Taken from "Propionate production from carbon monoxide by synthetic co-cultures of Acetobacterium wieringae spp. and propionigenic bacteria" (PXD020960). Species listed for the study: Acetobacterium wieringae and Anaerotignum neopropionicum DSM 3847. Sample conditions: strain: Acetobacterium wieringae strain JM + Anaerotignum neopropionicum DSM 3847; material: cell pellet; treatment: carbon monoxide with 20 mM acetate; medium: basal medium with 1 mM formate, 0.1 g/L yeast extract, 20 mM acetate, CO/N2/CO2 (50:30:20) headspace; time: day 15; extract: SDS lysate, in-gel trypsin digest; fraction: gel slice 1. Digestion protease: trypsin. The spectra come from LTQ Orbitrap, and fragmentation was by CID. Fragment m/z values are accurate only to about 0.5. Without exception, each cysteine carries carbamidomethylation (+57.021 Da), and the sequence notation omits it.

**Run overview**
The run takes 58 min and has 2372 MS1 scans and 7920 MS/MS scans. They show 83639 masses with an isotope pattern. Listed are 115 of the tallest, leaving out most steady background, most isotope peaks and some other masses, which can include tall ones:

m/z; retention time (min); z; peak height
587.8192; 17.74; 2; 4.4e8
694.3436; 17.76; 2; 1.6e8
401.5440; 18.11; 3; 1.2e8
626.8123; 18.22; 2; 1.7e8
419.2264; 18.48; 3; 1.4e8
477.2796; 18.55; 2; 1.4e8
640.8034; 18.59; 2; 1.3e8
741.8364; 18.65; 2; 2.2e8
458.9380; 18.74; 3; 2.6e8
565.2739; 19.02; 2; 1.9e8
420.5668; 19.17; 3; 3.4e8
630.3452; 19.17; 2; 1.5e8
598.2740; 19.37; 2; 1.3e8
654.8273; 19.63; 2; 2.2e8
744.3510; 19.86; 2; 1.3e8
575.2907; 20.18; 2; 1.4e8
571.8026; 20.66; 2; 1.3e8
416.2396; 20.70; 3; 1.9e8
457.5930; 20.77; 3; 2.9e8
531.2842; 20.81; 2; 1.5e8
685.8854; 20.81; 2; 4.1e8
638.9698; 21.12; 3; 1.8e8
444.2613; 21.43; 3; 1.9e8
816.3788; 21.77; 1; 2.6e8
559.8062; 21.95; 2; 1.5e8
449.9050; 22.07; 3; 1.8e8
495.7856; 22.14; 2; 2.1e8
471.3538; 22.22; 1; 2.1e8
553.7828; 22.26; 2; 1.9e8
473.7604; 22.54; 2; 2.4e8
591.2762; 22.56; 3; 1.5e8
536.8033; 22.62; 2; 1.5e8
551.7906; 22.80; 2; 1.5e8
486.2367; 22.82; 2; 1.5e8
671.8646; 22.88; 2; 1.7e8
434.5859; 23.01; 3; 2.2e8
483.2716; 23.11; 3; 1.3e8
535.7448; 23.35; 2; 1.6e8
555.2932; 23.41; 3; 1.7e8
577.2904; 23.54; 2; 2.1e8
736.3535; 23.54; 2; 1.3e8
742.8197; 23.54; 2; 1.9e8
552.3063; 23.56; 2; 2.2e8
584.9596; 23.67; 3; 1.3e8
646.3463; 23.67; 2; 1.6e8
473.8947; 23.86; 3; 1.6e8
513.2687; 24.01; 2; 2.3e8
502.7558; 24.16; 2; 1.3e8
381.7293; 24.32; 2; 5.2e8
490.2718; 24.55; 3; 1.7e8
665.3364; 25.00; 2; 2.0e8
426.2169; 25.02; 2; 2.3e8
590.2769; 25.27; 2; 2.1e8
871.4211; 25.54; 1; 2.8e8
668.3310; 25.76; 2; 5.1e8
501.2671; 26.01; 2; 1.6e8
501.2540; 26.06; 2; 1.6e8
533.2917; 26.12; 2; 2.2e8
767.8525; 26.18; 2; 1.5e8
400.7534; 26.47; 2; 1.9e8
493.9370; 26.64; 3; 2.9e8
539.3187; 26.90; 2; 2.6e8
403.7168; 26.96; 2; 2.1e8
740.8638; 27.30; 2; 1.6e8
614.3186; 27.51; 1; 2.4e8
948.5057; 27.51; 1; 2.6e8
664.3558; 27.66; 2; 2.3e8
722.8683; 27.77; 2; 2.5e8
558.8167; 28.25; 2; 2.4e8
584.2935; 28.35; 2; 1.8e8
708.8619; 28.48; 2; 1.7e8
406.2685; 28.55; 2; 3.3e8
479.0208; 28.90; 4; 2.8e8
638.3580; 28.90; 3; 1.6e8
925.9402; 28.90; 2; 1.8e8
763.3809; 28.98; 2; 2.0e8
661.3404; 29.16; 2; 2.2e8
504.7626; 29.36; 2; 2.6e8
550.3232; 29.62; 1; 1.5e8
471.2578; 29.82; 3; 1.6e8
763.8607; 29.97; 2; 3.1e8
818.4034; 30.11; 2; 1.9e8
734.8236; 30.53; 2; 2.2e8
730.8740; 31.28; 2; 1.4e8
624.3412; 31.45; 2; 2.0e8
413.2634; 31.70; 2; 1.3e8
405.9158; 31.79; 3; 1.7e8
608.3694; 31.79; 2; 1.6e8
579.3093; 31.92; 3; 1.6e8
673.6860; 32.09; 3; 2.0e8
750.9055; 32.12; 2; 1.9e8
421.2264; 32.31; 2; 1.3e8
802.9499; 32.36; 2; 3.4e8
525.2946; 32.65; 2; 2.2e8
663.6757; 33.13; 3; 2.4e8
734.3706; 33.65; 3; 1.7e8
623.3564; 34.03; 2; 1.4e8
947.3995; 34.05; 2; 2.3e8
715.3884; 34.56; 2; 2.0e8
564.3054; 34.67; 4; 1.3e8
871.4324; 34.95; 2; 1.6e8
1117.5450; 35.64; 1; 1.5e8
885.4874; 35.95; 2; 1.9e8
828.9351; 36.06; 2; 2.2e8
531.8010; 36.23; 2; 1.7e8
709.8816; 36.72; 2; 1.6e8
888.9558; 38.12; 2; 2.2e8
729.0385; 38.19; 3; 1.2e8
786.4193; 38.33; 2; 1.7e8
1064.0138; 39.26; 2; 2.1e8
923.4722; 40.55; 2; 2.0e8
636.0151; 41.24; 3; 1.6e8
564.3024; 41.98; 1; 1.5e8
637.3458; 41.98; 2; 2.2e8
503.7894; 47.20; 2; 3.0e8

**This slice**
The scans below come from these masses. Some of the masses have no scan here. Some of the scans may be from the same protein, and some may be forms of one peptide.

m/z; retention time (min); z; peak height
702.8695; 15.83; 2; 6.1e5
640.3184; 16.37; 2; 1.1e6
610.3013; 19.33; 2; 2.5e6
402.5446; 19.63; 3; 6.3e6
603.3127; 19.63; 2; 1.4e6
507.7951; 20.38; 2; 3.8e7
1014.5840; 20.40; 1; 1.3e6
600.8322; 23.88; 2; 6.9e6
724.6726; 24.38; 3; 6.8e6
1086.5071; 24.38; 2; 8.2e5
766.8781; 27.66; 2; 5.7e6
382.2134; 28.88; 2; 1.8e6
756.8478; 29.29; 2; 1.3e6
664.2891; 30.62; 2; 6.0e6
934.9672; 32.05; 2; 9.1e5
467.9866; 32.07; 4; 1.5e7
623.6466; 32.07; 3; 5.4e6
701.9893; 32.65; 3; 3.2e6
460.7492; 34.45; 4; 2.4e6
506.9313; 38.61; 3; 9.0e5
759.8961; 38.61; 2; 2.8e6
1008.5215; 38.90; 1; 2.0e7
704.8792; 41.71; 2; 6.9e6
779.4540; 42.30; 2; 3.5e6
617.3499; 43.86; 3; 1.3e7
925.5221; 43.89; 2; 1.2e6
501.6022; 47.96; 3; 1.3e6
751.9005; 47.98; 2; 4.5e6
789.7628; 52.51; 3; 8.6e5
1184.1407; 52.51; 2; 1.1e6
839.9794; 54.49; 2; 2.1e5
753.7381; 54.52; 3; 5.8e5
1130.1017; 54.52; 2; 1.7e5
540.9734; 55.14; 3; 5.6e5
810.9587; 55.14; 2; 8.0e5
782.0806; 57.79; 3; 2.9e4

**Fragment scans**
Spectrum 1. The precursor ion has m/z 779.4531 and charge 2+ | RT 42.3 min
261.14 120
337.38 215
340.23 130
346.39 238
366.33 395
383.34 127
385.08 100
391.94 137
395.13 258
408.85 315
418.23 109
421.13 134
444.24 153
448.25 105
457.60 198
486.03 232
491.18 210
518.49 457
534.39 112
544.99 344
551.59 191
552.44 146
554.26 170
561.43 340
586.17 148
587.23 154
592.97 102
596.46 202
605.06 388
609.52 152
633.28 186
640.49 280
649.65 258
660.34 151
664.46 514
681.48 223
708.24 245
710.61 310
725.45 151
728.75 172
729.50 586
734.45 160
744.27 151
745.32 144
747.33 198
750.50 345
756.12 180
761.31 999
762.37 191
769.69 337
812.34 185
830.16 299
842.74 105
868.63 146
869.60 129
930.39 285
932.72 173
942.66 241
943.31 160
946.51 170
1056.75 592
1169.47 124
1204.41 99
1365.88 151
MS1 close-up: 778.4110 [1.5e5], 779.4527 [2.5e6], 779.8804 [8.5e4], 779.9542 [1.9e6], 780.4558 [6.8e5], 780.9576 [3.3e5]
Assignment: FLIQGGTIPIETLR
Assignment confidence: 98%
Protein: V-type sodium ATPase subunit C (ntpC, A0A136WD11, Anaerotignum neopropionicum)
Explained peaks: {"y4": 518.49, "y6 +PI": 728.75, "y8 +TI": 942.66, "y10 +GG": 1056.75, "y11++ +Q": 592.97, "y12++ +I": 649.65, "b2 +FL": 261.14, "b13-H2O": 1365.88, "a3": 346.39}

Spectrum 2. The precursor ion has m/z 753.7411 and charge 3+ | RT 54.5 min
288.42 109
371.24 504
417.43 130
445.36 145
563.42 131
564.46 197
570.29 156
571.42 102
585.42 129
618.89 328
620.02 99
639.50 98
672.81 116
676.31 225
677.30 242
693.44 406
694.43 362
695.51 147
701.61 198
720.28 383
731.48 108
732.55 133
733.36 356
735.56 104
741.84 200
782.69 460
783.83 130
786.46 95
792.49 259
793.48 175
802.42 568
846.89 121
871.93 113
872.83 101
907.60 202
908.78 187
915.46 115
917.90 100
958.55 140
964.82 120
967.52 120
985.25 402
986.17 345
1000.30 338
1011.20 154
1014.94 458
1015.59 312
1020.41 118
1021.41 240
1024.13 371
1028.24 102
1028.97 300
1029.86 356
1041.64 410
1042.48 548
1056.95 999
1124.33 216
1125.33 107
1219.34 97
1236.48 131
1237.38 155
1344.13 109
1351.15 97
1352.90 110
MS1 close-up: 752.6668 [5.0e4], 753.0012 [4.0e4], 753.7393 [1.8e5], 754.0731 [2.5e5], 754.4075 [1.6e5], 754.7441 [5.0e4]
Assignment: VILVDDMIDTAGTITNAANALK
Assignment confidence: 90%
Protein: Ribose-phosphate pyrophosphokinase (prs_2, A0A136WBG1, Anaerotignum neopropionicum)
Explained peaks: {"y4": 445.36, "y7 +NAA": 701.61, "y8 +T": 802.42, "y9 +I": 915.46, "y18++": 917.90, "y19++ +V": 967.52, "y20++ +L": 1024.13, "b7": 786.46, "b13++": 672.81, "b20++": 1000.30, "b21++ +L": 1056.95, "y6-NH3": 570.29, "b14-H2O++": 720.28}

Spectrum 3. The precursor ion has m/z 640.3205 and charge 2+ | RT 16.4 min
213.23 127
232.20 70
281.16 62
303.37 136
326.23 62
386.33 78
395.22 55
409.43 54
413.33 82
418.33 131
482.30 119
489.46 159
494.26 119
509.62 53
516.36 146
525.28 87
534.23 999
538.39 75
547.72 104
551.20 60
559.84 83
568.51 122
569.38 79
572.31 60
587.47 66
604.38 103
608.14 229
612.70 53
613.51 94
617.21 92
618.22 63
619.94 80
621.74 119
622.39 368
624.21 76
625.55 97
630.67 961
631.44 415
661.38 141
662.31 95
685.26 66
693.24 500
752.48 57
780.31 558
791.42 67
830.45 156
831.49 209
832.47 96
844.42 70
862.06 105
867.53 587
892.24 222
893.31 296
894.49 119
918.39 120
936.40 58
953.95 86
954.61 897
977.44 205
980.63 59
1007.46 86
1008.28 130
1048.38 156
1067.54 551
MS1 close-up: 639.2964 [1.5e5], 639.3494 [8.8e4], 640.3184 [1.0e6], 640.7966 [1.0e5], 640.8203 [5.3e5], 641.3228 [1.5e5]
Assignment: VIISSSGM(+15.99)ADAGR
Assignment confidence: 99%
Protein: MBL fold metallo-hydrolase (LNN31_10925, A0ABY6HBH0, Acetobacterium wieringae)
Explained peaks: {"y2 +GR": 232.20, "y3 +A": 303.37, "y4 +D": 418.33, "y5 +A": 489.46, "y7 +GM(+15.99)": 693.24, "y8 +S": 780.31, "y9 +S": 867.53, "y10 +S": 954.61, "y11 +I": 1067.54, "y11++": 534.23, "b2 +VI": 213.23, "b3 +I": 326.23, "b4 +S": 413.33, "b6 +SS": 587.47, "b8 +GM(+15.99)": 791.42, "b10 +AD": 977.44, "b11 +A": 1048.38, "y10-H2O": 936.40, "b4-H2O": 395.22, "b5-H2O": 482.30, "b9-H2O": 844.42}

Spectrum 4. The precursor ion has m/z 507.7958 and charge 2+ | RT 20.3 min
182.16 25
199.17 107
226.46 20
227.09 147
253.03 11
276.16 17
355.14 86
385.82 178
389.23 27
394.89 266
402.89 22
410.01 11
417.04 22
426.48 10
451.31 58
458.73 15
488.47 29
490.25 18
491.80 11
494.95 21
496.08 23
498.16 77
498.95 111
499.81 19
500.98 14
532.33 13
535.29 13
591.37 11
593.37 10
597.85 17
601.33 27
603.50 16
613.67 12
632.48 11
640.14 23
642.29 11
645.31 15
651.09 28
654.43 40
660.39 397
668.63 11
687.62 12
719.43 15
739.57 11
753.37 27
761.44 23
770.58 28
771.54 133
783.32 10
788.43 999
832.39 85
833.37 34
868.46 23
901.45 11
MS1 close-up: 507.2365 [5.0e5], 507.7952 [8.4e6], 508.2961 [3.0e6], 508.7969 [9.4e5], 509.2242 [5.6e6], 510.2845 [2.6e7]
Assignment: LIQGDVIEK
Assignment confidence: 99%
Protein: Carbon monoxide dehydrogenase (cooS1_1, A0A1F2PE74, Acetobacterium wieringae)
Explained peaks: {"y3 +IEK": 389.23, "y6 +GDV": 660.39, "y7 +Q": 788.43, "y7++": 394.89, "y8++ +I": 451.31, "b2 +LI": 227.09, "b3 +Q": 355.14, "b8": 868.46, "y7-H2O++": 385.82, "a2": 199.17, "p-H2O++": 498.95}

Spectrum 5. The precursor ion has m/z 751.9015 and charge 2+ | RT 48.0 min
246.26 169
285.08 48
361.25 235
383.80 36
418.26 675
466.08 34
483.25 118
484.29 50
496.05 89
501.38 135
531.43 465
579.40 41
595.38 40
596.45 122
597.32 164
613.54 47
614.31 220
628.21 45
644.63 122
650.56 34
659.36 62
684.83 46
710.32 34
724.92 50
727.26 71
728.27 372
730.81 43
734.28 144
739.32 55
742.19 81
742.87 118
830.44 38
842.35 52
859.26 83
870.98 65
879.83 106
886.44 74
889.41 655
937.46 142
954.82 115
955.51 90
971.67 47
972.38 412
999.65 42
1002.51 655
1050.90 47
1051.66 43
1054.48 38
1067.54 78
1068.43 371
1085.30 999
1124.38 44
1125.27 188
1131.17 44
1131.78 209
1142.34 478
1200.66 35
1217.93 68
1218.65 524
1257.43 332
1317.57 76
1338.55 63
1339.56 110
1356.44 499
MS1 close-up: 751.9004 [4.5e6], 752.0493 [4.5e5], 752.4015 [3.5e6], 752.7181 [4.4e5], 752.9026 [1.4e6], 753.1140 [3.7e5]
Assignment: ANVSEIMNIIGDVK
Assignment confidence: 99%
Protein: Ribose-phosphate pyrophosphokinase (prs_2, A0A136WBG1, Anaerotignum neopropionicum)
Explained peaks: {"y2 +VK": 246.26, "y3 +D": 361.25, "y4 +G": 418.26, "y5 +I": 531.43, "y6 +I": 644.63, "y8 +MN": 889.41, "y9 +I": 1002.51, "y10 +E": 1131.78, "y11 +S": 1218.65, "y12 +V": 1317.57, "y12++": 659.36, "b3 +ANV": 285.08, "b5 +SE": 501.38, "b6 +I": 614.31, "b8 +MN": 859.26, "b9 +I": 972.38, "b11 +IG": 1142.34, "b12 +D": 1257.43, "b13 +V": 1356.44, "y11-H2O": 1200.66, "b5-H2O": 483.25, "b6-H2O": 596.45, "b6-NH3": 597.32, "b7-H2O": 727.26, "b7-NH3": 728.27, "b8-NH3": 842.35, "b9-NH3": 955.51, "b10-H2O": 1067.54, "b13-H2O": 1338.55, "b13-NH3": 1339.56, "p-H2O++": 742.87}

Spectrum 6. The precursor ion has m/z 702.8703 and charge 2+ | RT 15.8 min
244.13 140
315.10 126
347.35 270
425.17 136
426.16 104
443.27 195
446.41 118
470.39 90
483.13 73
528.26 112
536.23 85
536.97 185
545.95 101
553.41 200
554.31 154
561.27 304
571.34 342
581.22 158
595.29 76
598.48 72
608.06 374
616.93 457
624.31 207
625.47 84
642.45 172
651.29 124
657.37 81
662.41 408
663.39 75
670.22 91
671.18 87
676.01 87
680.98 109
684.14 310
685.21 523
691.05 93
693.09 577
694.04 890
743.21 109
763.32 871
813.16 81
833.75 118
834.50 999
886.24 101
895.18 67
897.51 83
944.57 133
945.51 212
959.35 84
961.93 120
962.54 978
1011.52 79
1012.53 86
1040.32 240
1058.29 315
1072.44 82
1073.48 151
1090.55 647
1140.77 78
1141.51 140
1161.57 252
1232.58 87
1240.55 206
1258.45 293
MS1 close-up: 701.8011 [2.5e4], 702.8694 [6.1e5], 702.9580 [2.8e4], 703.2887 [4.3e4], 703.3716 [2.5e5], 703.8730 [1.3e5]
Assignment: QWPATFIDWLK
Assignment confidence: 30%
Next best: none of these, probability 70%
Protein: Uncharacterized protein (CLNEO_01420, A0A136WHK0, Anaerotignum neopropionicum), if the peptide is right
Explained peaks: {"y3 +WLK": 446.41, "y4 +D": 561.27, "y9": 1090.55, "y9++": 545.95, "b2 +QW": 315.10, "b4 +PA": 483.13, "b8": 959.35, "b10 +WL": 1258.45, "y5-NH3": 657.37, "y9-NH3": 1073.48, "b10-H2O": 1240.55, "p-H2O++": 694.04}

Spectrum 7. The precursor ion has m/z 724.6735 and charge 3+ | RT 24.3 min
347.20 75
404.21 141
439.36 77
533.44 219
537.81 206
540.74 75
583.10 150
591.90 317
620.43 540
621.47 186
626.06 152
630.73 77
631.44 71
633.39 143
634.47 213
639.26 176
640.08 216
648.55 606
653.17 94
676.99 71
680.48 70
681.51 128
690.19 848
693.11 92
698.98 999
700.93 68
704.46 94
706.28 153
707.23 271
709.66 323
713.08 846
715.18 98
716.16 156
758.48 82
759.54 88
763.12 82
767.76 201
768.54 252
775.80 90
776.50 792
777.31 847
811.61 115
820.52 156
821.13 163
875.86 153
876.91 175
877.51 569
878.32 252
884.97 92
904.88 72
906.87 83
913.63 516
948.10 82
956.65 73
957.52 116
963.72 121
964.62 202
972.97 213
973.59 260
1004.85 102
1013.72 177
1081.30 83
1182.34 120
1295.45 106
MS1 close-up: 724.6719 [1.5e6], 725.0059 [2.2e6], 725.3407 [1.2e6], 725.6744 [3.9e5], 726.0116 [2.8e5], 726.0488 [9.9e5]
Assignment: NLDAEHGNDDTLTGVSEGSLK
Assignment confidence: 99%
Protein: Carbon monoxide dehydrogenase (cooS1_1, A0A1F2PE74, Acetobacterium wieringae)
Explained peaks: {"y3 +SLK": 347.20, "y4 +G": 404.21, "y5 +E": 533.44, "y6 +S": 620.43, "y8 +GV": 776.50, "y9 +T": 877.51, "y9++": 439.36, "y19++": 972.97, "b6": 680.48, "b10": 1081.30, "b11 +T": 1182.34, "b11++": 591.90, "b12 +L": 1295.45, "b12++": 648.55, "b13++ +T": 698.98, "b15++ +GV": 777.31, "b16++ +S": 820.52, "b17++ +E": 884.97, "b18++ +G": 913.63, "b20++ +SL": 1013.72, "y8-H2O": 758.48, "y8-NH3": 759.54, "b16-H2O++": 811.61, "b19-H2O++": 948.10, "y6 isotope": 621.47, "y9 isotope": 878.32}

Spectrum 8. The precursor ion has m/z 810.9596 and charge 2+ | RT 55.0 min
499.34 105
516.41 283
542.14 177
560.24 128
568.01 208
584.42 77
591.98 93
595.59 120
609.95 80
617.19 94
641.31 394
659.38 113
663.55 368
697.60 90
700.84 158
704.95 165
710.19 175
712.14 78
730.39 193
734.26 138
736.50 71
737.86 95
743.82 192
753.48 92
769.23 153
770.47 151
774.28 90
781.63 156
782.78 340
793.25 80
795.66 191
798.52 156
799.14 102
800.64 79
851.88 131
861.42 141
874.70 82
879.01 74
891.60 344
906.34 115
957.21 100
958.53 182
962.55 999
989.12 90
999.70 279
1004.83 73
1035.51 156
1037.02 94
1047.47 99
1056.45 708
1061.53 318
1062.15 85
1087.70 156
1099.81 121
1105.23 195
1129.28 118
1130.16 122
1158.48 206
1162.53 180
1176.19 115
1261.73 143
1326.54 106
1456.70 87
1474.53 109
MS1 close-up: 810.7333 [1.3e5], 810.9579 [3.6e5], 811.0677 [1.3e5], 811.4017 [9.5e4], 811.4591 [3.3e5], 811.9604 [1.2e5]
Assignment: IVM(+15.99)VTVADIFANALK
Assignment confidence: 99%
Protein: Ribose-phosphate pyrophosphokinase (prs_2, A0A136WBG1, Anaerotignum neopropionicum)
Explained peaks: {"y5": 516.41, "y6 +F": 663.55, "y8 +DI": 891.60, "y9 +A": 962.55, "y10 +V": 1061.53, "y11 +T": 1162.53, "y12 +V": 1261.73, "y13++ +M(+15.99)": 704.95, "b5": 560.24, "b6 +V": 659.38, "b7 +A": 730.39, "b9 +DI": 958.53, "y5-NH3": 499.34, "b6-H2O": 641.31, "b10-H2O": 1087.70, "b14-H2O": 1456.70}

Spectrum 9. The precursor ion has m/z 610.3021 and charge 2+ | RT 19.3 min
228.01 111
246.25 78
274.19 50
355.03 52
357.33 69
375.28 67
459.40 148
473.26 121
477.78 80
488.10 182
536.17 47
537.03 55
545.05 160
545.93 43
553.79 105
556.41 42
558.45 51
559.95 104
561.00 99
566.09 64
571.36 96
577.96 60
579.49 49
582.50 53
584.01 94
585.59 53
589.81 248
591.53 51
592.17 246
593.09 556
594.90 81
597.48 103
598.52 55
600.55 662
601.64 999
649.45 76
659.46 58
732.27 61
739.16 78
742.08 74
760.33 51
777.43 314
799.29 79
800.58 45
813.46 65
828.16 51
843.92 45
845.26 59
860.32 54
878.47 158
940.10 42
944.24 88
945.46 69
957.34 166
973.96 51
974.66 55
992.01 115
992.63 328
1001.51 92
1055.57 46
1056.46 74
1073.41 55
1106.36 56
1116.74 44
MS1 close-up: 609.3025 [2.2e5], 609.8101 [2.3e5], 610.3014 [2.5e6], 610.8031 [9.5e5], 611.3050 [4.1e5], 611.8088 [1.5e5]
Assignment: LNNTCELEVK
Assignment confidence: 99%
Protein: Protein-glutamate methylesterase/protein-glutamine glutaminase (cheB, A0ABY6HH25, Acetobacterium wieringae)
Explained peaks: {"y2 +VK": 246.25, "y3 +E": 375.28, "y4 +L": 488.10, "y6 +CE": 777.43, "y7 +T": 878.47, "y8 +N": 992.63, "y9 +N": 1106.36, "y9++": 553.79, "b2 +LN": 228.01, "b6": 732.27, "b7 +L": 845.26, "b9 +EV": 1073.41, "y3-H2O": 357.33, "y6-NH3": 760.33, "y7-H2O": 860.32, "b8-NH3": 957.34, "b9-H2O": 1055.57, "b9-NH3": 1056.46, "p-H2O++": 601.64}

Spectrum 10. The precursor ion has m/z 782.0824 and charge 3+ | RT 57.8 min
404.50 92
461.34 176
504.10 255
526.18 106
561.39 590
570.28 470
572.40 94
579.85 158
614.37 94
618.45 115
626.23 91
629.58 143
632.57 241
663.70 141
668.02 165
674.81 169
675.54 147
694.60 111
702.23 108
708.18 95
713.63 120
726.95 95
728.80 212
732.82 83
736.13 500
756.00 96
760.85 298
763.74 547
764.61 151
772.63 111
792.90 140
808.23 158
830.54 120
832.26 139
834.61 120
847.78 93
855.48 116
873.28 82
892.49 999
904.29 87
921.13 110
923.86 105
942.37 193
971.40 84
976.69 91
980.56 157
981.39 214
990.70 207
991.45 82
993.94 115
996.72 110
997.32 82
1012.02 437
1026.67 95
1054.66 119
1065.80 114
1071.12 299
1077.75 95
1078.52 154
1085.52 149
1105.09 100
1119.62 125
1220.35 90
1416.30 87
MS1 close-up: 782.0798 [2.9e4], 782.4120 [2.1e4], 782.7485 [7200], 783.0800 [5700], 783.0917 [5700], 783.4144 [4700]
Assignment: M(+15.99)AQAGAGLLLETLDALQAGTVER
Assignment confidence: 90%
Protein: Methionyl-tRNA formyltransferase (fmt, A0A136WB29, Anaerotignum neopropionicum)
Explained peaks: {"y4": 504.10, "y5 +G": 561.39, "y8 +LQA": 873.28, "y13++": 702.23, "b10": 942.37, "b15++": 736.13, "b16++ +L": 792.90, "b18++ +QA": 892.49, "b19++ +G": 921.13, "b20++ +T": 971.40, "b22++ +VE": 1085.52, "y8-H2O": 855.48, "b21-H2O++": 1012.02}

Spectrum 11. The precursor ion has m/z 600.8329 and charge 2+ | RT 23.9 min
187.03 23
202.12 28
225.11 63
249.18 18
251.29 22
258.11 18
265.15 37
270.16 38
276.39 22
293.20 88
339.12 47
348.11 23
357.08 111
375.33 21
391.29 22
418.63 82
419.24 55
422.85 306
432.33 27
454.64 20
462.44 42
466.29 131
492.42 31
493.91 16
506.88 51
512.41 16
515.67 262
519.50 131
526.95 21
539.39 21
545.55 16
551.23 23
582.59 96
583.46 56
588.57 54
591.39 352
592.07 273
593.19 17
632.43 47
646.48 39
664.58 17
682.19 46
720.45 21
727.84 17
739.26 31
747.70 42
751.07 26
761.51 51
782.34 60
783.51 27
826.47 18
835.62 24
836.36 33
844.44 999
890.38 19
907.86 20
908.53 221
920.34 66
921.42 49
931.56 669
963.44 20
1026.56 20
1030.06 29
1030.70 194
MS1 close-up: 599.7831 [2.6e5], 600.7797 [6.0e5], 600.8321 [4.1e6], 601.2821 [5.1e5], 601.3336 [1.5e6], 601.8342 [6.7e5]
Assignment: VAVSPDLGSVTR
Assignment confidence: 99%
Protein: Ribose-phosphate pyrophosphokinase (prs_2, A0A136WBG1, Anaerotignum neopropionicum)
Explained peaks: {"y2 +TR": 276.39, "y3 +V": 375.33, "y4 +S": 462.44, "y5 +G": 519.50, "y6 +L": 632.43, "y8 +PD": 844.44, "y8++": 422.85, "y9 +S": 931.56, "y9++": 466.29, "y10 +V": 1030.70, "y10++": 515.67, "b3 +VAV": 270.16, "b4 +S": 357.08, "b11": 1026.56, "b4-H2O": 339.12, "b10-NH3": 908.53, "p-H2O++": 591.39}

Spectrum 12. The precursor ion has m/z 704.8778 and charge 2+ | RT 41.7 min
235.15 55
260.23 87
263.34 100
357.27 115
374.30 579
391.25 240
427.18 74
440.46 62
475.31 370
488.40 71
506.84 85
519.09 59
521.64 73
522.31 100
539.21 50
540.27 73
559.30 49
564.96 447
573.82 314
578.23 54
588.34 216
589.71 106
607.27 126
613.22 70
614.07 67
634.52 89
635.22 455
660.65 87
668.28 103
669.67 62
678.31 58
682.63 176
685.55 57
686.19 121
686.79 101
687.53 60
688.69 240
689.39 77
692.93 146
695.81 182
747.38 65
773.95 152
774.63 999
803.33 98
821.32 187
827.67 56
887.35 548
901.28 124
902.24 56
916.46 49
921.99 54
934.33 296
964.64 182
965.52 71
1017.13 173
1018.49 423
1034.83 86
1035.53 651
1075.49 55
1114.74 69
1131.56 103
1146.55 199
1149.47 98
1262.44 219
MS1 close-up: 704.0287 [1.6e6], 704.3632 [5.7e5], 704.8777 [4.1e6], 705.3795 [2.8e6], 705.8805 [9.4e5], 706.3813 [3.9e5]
Assignment: YVQMLADITNLK
Assignment confidence: 99%
Protein: V-type sodium ATPase subunit C (ntpC, A0A136WD11, Anaerotignum neopropionicum)
Explained peaks: {"y2 +LK": 260.23, "y3 +N": 374.30, "y4 +T": 475.31, "y5 +I": 588.34, "y7 +AD": 774.63, "y8 +L": 887.35, "y9 +M": 1018.49, "y10 +Q": 1146.55, "y10++": 573.82, "b3 +YVQ": 391.25, "b4 +M": 522.31, "b5 +L": 635.22, "b7 +AD": 821.32, "b8 +I": 934.33, "b9 +T": 1035.53, "b10 +N": 1149.47, "b11 +L": 1262.44, "y3-NH3": 357.27, "y10-H2O++": 564.96, "b6-NH3": 689.39, "b7-H2O": 803.33, "b8-H2O": 916.46, "b10-H2O": 1131.56, "a2": 235.15, "a5": 607.27, "a6": 678.31, "p-H2O++": 695.81}

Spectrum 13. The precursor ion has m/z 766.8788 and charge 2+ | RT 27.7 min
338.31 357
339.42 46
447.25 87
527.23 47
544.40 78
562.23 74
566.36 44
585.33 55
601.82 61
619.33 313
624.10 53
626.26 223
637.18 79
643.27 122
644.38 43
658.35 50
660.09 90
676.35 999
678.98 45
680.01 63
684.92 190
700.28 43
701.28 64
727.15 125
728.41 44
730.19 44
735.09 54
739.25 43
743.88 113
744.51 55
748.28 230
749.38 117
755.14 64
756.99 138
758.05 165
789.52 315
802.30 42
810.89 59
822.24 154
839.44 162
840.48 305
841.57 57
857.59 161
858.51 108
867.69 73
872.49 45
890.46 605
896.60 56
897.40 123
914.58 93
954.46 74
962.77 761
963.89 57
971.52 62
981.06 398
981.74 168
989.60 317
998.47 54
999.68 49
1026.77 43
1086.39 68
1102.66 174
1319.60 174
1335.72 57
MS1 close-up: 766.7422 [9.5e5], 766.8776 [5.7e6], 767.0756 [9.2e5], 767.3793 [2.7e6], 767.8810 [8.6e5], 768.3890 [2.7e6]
Assignment: NVGCIVTLGGDGTNR
Assignment confidence: 99%
Protein: NAD(+)/NADH kinase (LNN31_03920, A0ABY6HJI3, Acetobacterium wieringae)
Explained peaks: {"y4": 447.25, "y5 +D": 562.23, "y6 +G": 619.33, "y7 +G": 676.35, "y8 +L": 789.52, "y9 +T": 890.46, "y10 +V": 989.60, "y11 +I": 1102.66, "y13 +GC": 1319.60, "b6": 643.27, "b7 +T": 744.51, "b8 +L": 857.59, "b9 +G": 914.58, "b11 +GD": 1086.39, "y7-H2O": 658.35, "y9-H2O": 872.49, "b5-NH3": 527.23, "b6-NH3": 626.26, "b8-H2O": 839.44, "b8-NH3": 840.48, "b9-H2O": 896.60, "b9-NH3": 897.40, "b10-NH3": 954.46, "p-H2O++": 758.05, "b6 isotope": 644.38, "b8-NH3 isotope": 841.57, "b8 isotope": 858.51}

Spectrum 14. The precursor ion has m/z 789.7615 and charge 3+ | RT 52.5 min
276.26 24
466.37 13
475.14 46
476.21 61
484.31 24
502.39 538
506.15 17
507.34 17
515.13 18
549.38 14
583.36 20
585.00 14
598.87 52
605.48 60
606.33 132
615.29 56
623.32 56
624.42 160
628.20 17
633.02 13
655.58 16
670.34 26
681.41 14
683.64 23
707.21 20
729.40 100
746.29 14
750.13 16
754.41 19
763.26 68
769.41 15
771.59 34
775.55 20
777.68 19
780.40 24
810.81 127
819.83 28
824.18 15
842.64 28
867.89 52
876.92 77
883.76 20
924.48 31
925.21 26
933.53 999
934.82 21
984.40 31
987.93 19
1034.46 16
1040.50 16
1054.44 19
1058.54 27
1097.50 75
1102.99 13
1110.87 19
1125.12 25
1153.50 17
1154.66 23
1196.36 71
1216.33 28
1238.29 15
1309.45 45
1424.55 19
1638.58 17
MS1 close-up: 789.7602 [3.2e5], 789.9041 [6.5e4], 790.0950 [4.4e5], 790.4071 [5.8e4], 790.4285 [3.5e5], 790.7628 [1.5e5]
Assignment: IQDSAINELLVLDTINLPEEK
Assignment confidence: 99%
Protein: Ribose-phosphate pyrophosphokinase (prs_2, A0A136WBG1, Anaerotignum neopropionicum)
Explained peaks: {"y2 +EK": 276.26, "y4 +PE": 502.39, "y5 +L": 615.29, "y6 +N": 729.40, "y7 +I": 842.64, "y9 +DT": 1058.54, "b9": 984.40, "b10 +L": 1097.50, "b11++ +V": 598.87, "b14++ +LDT": 763.26, "b15++ +I": 819.83, "b16++ +N": 876.92, "b17++ +L": 933.53, "y4-H2O": 484.31, "b15-H2O++": 810.81, "b16-H2O++": 867.89, "b17-H2O++": 924.48}

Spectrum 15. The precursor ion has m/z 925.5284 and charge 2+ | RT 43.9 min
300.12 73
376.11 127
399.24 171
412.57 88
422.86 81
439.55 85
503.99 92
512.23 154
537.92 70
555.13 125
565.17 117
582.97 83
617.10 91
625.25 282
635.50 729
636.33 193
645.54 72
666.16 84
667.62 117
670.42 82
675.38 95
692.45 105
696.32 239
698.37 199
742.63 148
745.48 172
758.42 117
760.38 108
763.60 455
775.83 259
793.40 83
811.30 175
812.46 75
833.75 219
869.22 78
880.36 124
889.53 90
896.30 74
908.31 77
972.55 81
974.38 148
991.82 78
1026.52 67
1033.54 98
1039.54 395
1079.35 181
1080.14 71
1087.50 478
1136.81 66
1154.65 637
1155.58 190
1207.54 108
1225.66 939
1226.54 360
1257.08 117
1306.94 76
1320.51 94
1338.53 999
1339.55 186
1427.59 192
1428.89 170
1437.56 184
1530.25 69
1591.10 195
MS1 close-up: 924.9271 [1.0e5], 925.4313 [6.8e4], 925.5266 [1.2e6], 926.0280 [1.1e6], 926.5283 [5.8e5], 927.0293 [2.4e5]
Assignment: IADLVLADLYKPDYIK
Assignment confidence: 90%
Protein: Carbon monoxide dehydrogenase (cooS1_1, A0A1F2PE74, Acetobacterium wieringae)
Explained peaks: {"y5": 635.50, "y6 +K": 763.60, "y8 +LY": 1039.54, "y9 +D": 1154.65, "y10 +A": 1225.66, "y11 +L": 1338.53, "y12 +V": 1437.56, "y13++ +L": 775.83, "y15++ +AD": 869.22, "b3 +IAD": 300.12, "b5 +LV": 512.23, "b6 +L": 625.25, "b7 +A": 696.32, "b8 +D": 811.30, "b10 +LY": 1087.50, "b13 +KPD": 1427.59, "y7-H2O": 908.31, "y10-H2O": 1207.54, "b8-H2O": 793.40, "y5 isotope": 636.33, "b8 isotope": 812.46, "y9 isotope": 1155.58, "y10 isotope": 1226.54, "y11 isotope": 1339.55}

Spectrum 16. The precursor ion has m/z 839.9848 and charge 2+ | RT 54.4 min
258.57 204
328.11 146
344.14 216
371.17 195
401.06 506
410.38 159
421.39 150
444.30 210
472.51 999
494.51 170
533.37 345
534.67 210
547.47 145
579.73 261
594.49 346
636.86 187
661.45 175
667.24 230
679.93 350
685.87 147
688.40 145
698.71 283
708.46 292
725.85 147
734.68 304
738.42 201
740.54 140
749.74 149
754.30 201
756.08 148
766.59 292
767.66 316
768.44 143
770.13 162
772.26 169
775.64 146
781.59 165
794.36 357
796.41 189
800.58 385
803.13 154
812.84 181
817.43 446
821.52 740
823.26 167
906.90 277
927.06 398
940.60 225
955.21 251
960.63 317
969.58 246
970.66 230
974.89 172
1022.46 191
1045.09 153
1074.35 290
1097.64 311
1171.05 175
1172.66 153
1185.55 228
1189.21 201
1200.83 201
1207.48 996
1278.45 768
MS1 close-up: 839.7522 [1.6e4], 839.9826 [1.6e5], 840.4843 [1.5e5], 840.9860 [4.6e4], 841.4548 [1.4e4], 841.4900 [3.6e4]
Assignment: LNQIIQAIEALAPER
Assignment confidence: 70%
Next best: none of these, probability 30%
Protein: GTP cyclohydrolase 1 type 2 homolog (LNN31_05465, A0ABY6HHB8, Acetobacterium wieringae), if the peptide is right
Explained peaks: {"y3 +PER": 401.06, "y9": 969.58, "y10 +Q": 1097.64, "b7": 781.59, "b11": 1207.48, "b12 +A": 1278.45, "a3": 328.11}

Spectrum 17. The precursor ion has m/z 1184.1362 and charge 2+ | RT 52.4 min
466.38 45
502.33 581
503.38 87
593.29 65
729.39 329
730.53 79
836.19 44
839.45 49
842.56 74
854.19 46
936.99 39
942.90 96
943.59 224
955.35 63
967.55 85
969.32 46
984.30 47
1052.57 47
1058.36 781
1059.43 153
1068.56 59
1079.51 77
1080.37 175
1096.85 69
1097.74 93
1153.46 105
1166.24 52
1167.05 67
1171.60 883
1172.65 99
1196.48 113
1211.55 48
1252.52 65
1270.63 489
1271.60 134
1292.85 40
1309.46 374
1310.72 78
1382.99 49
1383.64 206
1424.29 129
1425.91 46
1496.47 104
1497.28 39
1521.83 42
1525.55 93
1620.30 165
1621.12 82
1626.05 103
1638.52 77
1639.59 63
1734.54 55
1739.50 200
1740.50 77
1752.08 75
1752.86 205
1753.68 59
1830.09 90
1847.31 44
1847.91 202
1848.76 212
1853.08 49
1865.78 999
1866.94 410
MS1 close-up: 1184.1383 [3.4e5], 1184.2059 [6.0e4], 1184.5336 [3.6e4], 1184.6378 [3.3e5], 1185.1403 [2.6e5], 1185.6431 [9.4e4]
The same neutral mass as scan 14, at another charge and at about the same time. Recurring here: that scan's b9, y4, y6, y7 and y9.
Assignment: IQDSAINELLVLDTINLPEEK
Assignment confidence: 99%
Protein: Ribose-phosphate pyrophosphokinase (prs_2, A0A136WBG1, Anaerotignum neopropionicum)
Explained peaks: {"y4": 502.33, "y6 +NL": 729.39, "y7 +I": 842.56, "y8 +T": 943.59, "y9 +D": 1058.36, "y10 +L": 1171.60, "y11 +V": 1270.63, "y12 +L": 1383.64, "y13 +L": 1496.47, "y14 +E": 1626.05, "y16 +IN": 1853.08, "b9": 984.30, "b11 +LV": 1196.48, "b12 +L": 1309.46, "b14 +DT": 1525.55, "b16 +IN": 1752.86, "b17 +L": 1865.78, "y10-H2O": 1153.46, "y11-H2O": 1252.52, "b8-NH3": 854.19, "b9-NH3": 967.55, "b10-H2O": 1079.51, "b10-NH3": 1080.37, "b17-H2O": 1847.91, "y4 isotope": 503.38, "y6 isotope": 730.53, "y9 isotope": 1059.43, "y10 isotope": 1172.65, "y11 isotope": 1271.60, "y13 isotope": 1497.28, "b16 isotope": 1753.68, "b17-H2O isotope": 1848.76, "b17 isotope": 1866.94}

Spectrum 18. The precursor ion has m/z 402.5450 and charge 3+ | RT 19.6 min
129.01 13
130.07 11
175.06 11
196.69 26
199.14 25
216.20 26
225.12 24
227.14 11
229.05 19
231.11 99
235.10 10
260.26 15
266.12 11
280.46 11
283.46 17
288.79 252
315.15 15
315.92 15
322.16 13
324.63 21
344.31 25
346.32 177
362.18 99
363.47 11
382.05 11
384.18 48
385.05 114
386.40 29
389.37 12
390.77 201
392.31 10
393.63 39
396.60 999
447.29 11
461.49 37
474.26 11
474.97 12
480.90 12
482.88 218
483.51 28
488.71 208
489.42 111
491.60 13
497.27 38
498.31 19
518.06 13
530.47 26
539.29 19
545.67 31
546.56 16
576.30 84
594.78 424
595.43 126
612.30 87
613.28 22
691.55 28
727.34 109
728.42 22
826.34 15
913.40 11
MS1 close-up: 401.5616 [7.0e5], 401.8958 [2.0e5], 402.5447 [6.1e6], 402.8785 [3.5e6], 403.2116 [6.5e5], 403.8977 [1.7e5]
Assignment: QICLDDVSKK
Assignment confidence: 99%
Protein: Carbon monoxide dehydrogenase (cooS1_1, A0A1F2PE74, Acetobacterium wieringae)
Explained peaks: {"y3 +SKK": 362.18, "y4 +V": 461.49, "y5 +D": 576.30, "y5++": 288.79, "y6 +D": 691.55, "y6++": 346.32, "y8++ +CL": 482.88, "y3-H2O": 344.31, "b2-NH3": 225.12, "b3-H2O": 384.18, "b4-H2O": 497.27, "b5-H2O": 612.30, "b6-H2O": 727.34, "y4++ or y6+++": 231.11, "p-H2O+++": 396.60, "b6-H2O isotope": 728.42}

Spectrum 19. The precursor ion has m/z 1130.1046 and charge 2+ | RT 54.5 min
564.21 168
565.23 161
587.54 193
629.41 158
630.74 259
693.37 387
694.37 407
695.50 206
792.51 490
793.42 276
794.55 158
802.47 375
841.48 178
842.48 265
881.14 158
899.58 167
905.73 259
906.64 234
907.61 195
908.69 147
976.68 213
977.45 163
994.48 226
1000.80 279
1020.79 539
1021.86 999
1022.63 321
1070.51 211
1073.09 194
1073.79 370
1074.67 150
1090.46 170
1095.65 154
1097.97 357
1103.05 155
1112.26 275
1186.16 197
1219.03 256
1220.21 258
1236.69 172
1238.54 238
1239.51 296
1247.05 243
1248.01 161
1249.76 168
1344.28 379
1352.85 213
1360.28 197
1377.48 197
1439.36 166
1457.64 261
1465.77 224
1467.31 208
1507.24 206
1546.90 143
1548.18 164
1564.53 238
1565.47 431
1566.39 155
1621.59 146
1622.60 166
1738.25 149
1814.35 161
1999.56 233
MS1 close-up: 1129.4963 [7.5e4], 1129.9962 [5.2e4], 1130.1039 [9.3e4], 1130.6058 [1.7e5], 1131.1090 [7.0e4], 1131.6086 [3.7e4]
Assignment: VILVDDMIDTAGTITNAANALK
Assignment confidence: 90%
Protein: Ribose-phosphate pyrophosphokinase (prs_2, A0A136WBG1, Anaerotignum neopropionicum)
Explained peaks: {"y6": 587.54, "y8 +TN": 802.47, "y11 +GTI": 1073.79, "b8": 899.58, "b14": 1457.64, "y11 isotope": 1074.67}

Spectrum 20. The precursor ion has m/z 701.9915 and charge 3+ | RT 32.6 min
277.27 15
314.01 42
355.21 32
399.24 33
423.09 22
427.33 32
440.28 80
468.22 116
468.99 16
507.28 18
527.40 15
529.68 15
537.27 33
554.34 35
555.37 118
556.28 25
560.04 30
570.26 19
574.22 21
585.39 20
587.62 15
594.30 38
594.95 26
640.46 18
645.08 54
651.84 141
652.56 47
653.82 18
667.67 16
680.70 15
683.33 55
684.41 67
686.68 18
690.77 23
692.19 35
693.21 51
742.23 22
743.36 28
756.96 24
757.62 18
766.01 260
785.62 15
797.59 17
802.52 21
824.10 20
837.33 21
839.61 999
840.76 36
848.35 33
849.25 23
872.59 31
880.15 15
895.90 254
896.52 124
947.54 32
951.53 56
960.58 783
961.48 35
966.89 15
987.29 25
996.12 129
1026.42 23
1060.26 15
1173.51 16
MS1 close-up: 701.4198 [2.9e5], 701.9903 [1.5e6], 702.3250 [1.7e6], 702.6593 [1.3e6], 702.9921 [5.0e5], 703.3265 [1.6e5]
Assignment: LAEIFEVDEADEHVCAEK
Assignment confidence: 99%
Protein: Carbon monoxide dehydrogenase (cooS1_1, A0A1F2PE74, Acetobacterium wieringae)
Explained peaks: {"y6": 743.36, "y7 +E": 872.59, "y10++ +EAD": 594.30, "y11++ +D": 651.84, "y12+++ +V": 468.22, "y13++ +E": 766.01, "y14++ +F": 839.61, "y15++ +I": 895.90, "y16++ +E": 960.58, "y17++ +A": 996.12, "b3 +LAE": 314.01, "b4 +I": 427.33, "b5 +F": 574.22, "b7 +EV": 802.52}

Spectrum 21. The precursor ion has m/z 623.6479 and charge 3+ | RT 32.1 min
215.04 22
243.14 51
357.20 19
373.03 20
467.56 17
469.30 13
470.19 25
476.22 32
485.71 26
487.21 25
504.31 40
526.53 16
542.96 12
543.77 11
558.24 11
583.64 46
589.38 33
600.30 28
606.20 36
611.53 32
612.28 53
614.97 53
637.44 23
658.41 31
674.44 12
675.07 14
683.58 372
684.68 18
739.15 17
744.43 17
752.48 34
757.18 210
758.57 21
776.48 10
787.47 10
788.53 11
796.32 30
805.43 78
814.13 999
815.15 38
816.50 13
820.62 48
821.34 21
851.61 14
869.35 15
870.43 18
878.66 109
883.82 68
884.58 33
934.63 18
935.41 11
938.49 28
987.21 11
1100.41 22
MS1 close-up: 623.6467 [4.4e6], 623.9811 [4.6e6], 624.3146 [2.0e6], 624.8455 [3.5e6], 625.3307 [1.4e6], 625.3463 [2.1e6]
Assignment: LENFISNLSVDTSHHR
Assignment confidence: 99%
Protein: Carbon monoxide dehydrogenase (cooS1_1, A0A1F2PE74, Acetobacterium wieringae)
Explained peaks: {"y5": 637.44, "y6 +D": 752.48, "y8 +SV": 938.49, "y10++ +NL": 583.64, "y12++ +IS": 683.58, "y13++ +F": 757.18, "y14++ +N": 814.13, "y15++ +E": 878.66, "b2 +LE": 243.14, "b4 +NF": 504.31, "b4-NH3": 487.21, "b5-NH3": 600.30, "b12-H2O++": 658.41, "a2": 215.04, "a5": 589.38}

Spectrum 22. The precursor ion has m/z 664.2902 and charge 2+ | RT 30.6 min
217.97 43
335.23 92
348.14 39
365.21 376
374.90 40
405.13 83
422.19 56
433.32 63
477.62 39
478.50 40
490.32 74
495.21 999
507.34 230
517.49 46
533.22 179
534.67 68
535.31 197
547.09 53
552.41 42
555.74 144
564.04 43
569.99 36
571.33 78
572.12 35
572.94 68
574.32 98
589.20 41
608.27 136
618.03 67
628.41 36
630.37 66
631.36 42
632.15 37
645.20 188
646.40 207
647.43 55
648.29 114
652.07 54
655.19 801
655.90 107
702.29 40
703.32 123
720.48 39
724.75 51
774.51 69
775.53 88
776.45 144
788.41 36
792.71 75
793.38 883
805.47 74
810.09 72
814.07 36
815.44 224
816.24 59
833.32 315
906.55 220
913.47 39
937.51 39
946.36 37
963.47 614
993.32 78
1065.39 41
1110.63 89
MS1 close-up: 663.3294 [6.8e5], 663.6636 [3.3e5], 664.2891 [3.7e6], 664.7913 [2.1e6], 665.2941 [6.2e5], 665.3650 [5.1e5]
Assignment: CGFGLQGICCR
Assignment confidence: 99%
Protein: Carbon monoxide dehydrogenase (cooS1_1, A0A1F2PE74, Acetobacterium wieringae)
Explained peaks: {"y2 +CR": 335.23, "y3 +C": 495.21, "y4 +I": 608.27, "y6 +QG": 793.38, "y7 +L": 906.55, "y8 +G": 963.47, "y9 +F": 1110.63, "y9++": 555.74, "b2 +CG": 217.97, "b3 +F": 365.21, "b4 +G": 422.19, "b5 +L": 535.31, "b7 +QG": 720.48, "b8 +I": 833.32, "b9 +C": 993.32, "y5-NH3": 648.29, "y6-NH3": 776.45, "y8-NH3": 946.36, "b4-NH3": 405.13, "b6-NH3": 646.40, "b7-H2O": 702.29, "b7-NH3": 703.32, "b8-H2O": 815.44, "a8": 805.47, "p-H2O++": 655.19, "b6-NH3 isotope": 647.43, "b8-H2O isotope": 816.24}

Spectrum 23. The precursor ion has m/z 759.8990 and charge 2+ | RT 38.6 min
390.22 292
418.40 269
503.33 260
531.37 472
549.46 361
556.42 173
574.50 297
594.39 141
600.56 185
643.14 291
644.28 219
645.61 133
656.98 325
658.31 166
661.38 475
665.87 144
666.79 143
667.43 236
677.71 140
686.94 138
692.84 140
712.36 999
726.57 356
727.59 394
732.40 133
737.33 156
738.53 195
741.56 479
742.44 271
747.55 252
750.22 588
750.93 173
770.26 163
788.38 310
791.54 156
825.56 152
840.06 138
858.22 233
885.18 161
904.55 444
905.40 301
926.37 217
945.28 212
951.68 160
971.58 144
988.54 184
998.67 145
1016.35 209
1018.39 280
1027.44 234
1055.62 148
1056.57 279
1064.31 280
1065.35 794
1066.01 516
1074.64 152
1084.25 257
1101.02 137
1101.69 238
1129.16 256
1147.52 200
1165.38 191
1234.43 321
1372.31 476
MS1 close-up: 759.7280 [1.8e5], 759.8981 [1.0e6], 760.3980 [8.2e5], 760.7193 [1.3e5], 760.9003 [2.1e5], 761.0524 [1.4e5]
Compared with scan 5, this peptide measures about 15.99 Da heavier. Recurring here: scan 5's y5. Moved by the same mass: scan 5's b9 to 988.54, y8 to 905.40, y9 to 1018.39, y10 to 1147.52, y11 to 1234.43.
Assignment: ANVSEIM(+15.99)NIIGDVK
Assignment confidence: 99%
Protein: Ribose-phosphate pyrophosphokinase (prs_2, A0A136WBG1, Anaerotignum neopropionicum)
Explained peaks: {"y5": 531.37, "y8 +M(+15.99)NI": 905.40, "y9 +I": 1018.39, "y10 +E": 1147.52, "y11 +S": 1234.43, "y12++ +V": 667.43, "b9": 988.54, "b8-NH3": 858.22, "p-H2O++": 750.93}

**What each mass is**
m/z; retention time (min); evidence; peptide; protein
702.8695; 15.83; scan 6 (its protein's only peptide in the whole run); QWPATFIDWLK (only a guess); Uncharacterized protein (A0A136WHK0), if the peptide is right (rests on one peptide)
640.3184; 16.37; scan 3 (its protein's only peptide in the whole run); VIISSSGM(+15.99)ADAGR; MBL fold metallo-hydrolase (A0ABY6HBH0) (rests on one peptide)
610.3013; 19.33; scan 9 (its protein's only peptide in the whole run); LNNTCELEVK; cheB (rests on one peptide)
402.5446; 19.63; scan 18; QICLDDVSKK; Carbon monoxide dehydrogenase (A0A1F2PE74)
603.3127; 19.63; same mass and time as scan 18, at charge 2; QICLDDVSKK; Carbon monoxide dehydrogenase (A0A1F2PE74)
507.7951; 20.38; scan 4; LIQGDVIEK; Carbon monoxide dehydrogenase (A0A1F2PE74)
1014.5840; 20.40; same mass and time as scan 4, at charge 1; LIQGDVIEK; Carbon monoxide dehydrogenase (A0A1F2PE74)
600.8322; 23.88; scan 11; VAVSPDLGSVTR; Ribose-phosphate pyrophosphokinase (A0A136WBG1)
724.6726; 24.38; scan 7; NLDAEHGNDDTLTGVSEGSLK; Carbon monoxide dehydrogenase (A0A1F2PE74)
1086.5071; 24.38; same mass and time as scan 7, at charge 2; NLDAEHGNDDTLTGVSEGSLK; Carbon monoxide dehydrogenase (A0A1F2PE74)
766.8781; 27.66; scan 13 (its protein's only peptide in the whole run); NVGCIVTLGGDGTNR; NAD(+)/NADH kinase (A0ABY6HJI3) (rests on one peptide)
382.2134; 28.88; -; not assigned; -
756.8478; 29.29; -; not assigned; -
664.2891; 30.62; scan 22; CGFGLQGICCR; Carbon monoxide dehydrogenase (A0A1F2PE74)
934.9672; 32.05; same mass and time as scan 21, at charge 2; LENFISNLSVDTSHHR; Carbon monoxide dehydrogenase (A0A1F2PE74)
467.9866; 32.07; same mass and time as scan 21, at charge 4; LENFISNLSVDTSHHR; Carbon monoxide dehydrogenase (A0A1F2PE74)
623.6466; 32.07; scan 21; LENFISNLSVDTSHHR; Carbon monoxide dehydrogenase (A0A1F2PE74)
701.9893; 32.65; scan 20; LAEIFEVDEADEHVCAEK; Carbon monoxide dehydrogenase (A0A1F2PE74)
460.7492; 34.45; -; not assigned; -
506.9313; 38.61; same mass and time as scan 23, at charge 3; ANVSEIM(+15.99)NIIGDVK; Ribose-phosphate pyrophosphokinase (A0A136WBG1)
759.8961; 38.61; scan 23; ANVSEIM(+15.99)NIIGDVK; Ribose-phosphate pyrophosphokinase (A0A136WBG1)
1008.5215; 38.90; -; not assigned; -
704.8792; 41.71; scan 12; YVQMLADITNLK; ntpC
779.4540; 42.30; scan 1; FLIQGGTIPIETLR; ntpC
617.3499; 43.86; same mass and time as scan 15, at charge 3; IADLVLADLYKPDYIK; Carbon monoxide dehydrogenase (A0A1F2PE74)
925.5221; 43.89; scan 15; IADLVLADLYKPDYIK; Carbon monoxide dehydrogenase (A0A1F2PE74)
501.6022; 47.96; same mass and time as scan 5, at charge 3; ANVSEIMNIIGDVK; Ribose-phosphate pyrophosphokinase (A0A136WBG1)
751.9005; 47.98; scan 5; ANVSEIMNIIGDVK; Ribose-phosphate pyrophosphokinase (A0A136WBG1)
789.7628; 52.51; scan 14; IQDSAINELLVLDTINLPEEK; Ribose-phosphate pyrophosphokinase (A0A136WBG1)
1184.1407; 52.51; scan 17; IQDSAINELLVLDTINLPEEK; Ribose-phosphate pyrophosphokinase (A0A136WBG1)
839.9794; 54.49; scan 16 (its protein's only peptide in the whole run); LNQIIQAIEALAPER (uncertain); GTP cyclohydrolase 1 type 2 homolog (A0ABY6HHB8), if the peptide is right (rests on one peptide)
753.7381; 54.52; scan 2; VILVDDMIDTAGTITNAANALK; Ribose-phosphate pyrophosphokinase (A0A136WBG1)
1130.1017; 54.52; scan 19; VILVDDMIDTAGTITNAANALK; Ribose-phosphate pyrophosphokinase (A0A136WBG1)
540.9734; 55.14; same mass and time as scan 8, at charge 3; IVM(+15.99)VTVADIFANALK; Ribose-phosphate pyrophosphokinase (A0A136WBG1)
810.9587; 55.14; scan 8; IVM(+15.99)VTVADIFANALK; Ribose-phosphate pyrophosphokinase (A0A136WBG1)
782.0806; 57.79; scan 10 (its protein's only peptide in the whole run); M(+15.99)AQAGAGLLLETLDALQAGTVER; fmt (rests on one peptide)

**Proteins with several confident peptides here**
- Scans 1 and 12: 2 peptides of V-type sodium ATPase subunit C (ntpC, A0A136WD11, Anaerotignum neopropionicum). These scans cover residues 112-125 and 187-198 of its 325 residues.
- Scans 2, 5, 8, 11, 14, 17, 19 and 23: 5 peptides of Ribose-phosphate pyrophosphokinase (prs_2, A0A136WBG1, Anaerotignum neopropionicum). These scans cover residues 172-183, 205-218, 222-243, 267-287 and 292-306 of its 319 residues.
- Scans 4, 7, 15, 18, 20, 21 and 22: 7 peptides of Carbon monoxide dehydrogenase (cooS1_1, A0A1F2PE74, Acetobacterium wieringae). These scans cover residues 17-32, 40-50, 121-154, 268-276, 352-361 and 399-419 of its 627 residues.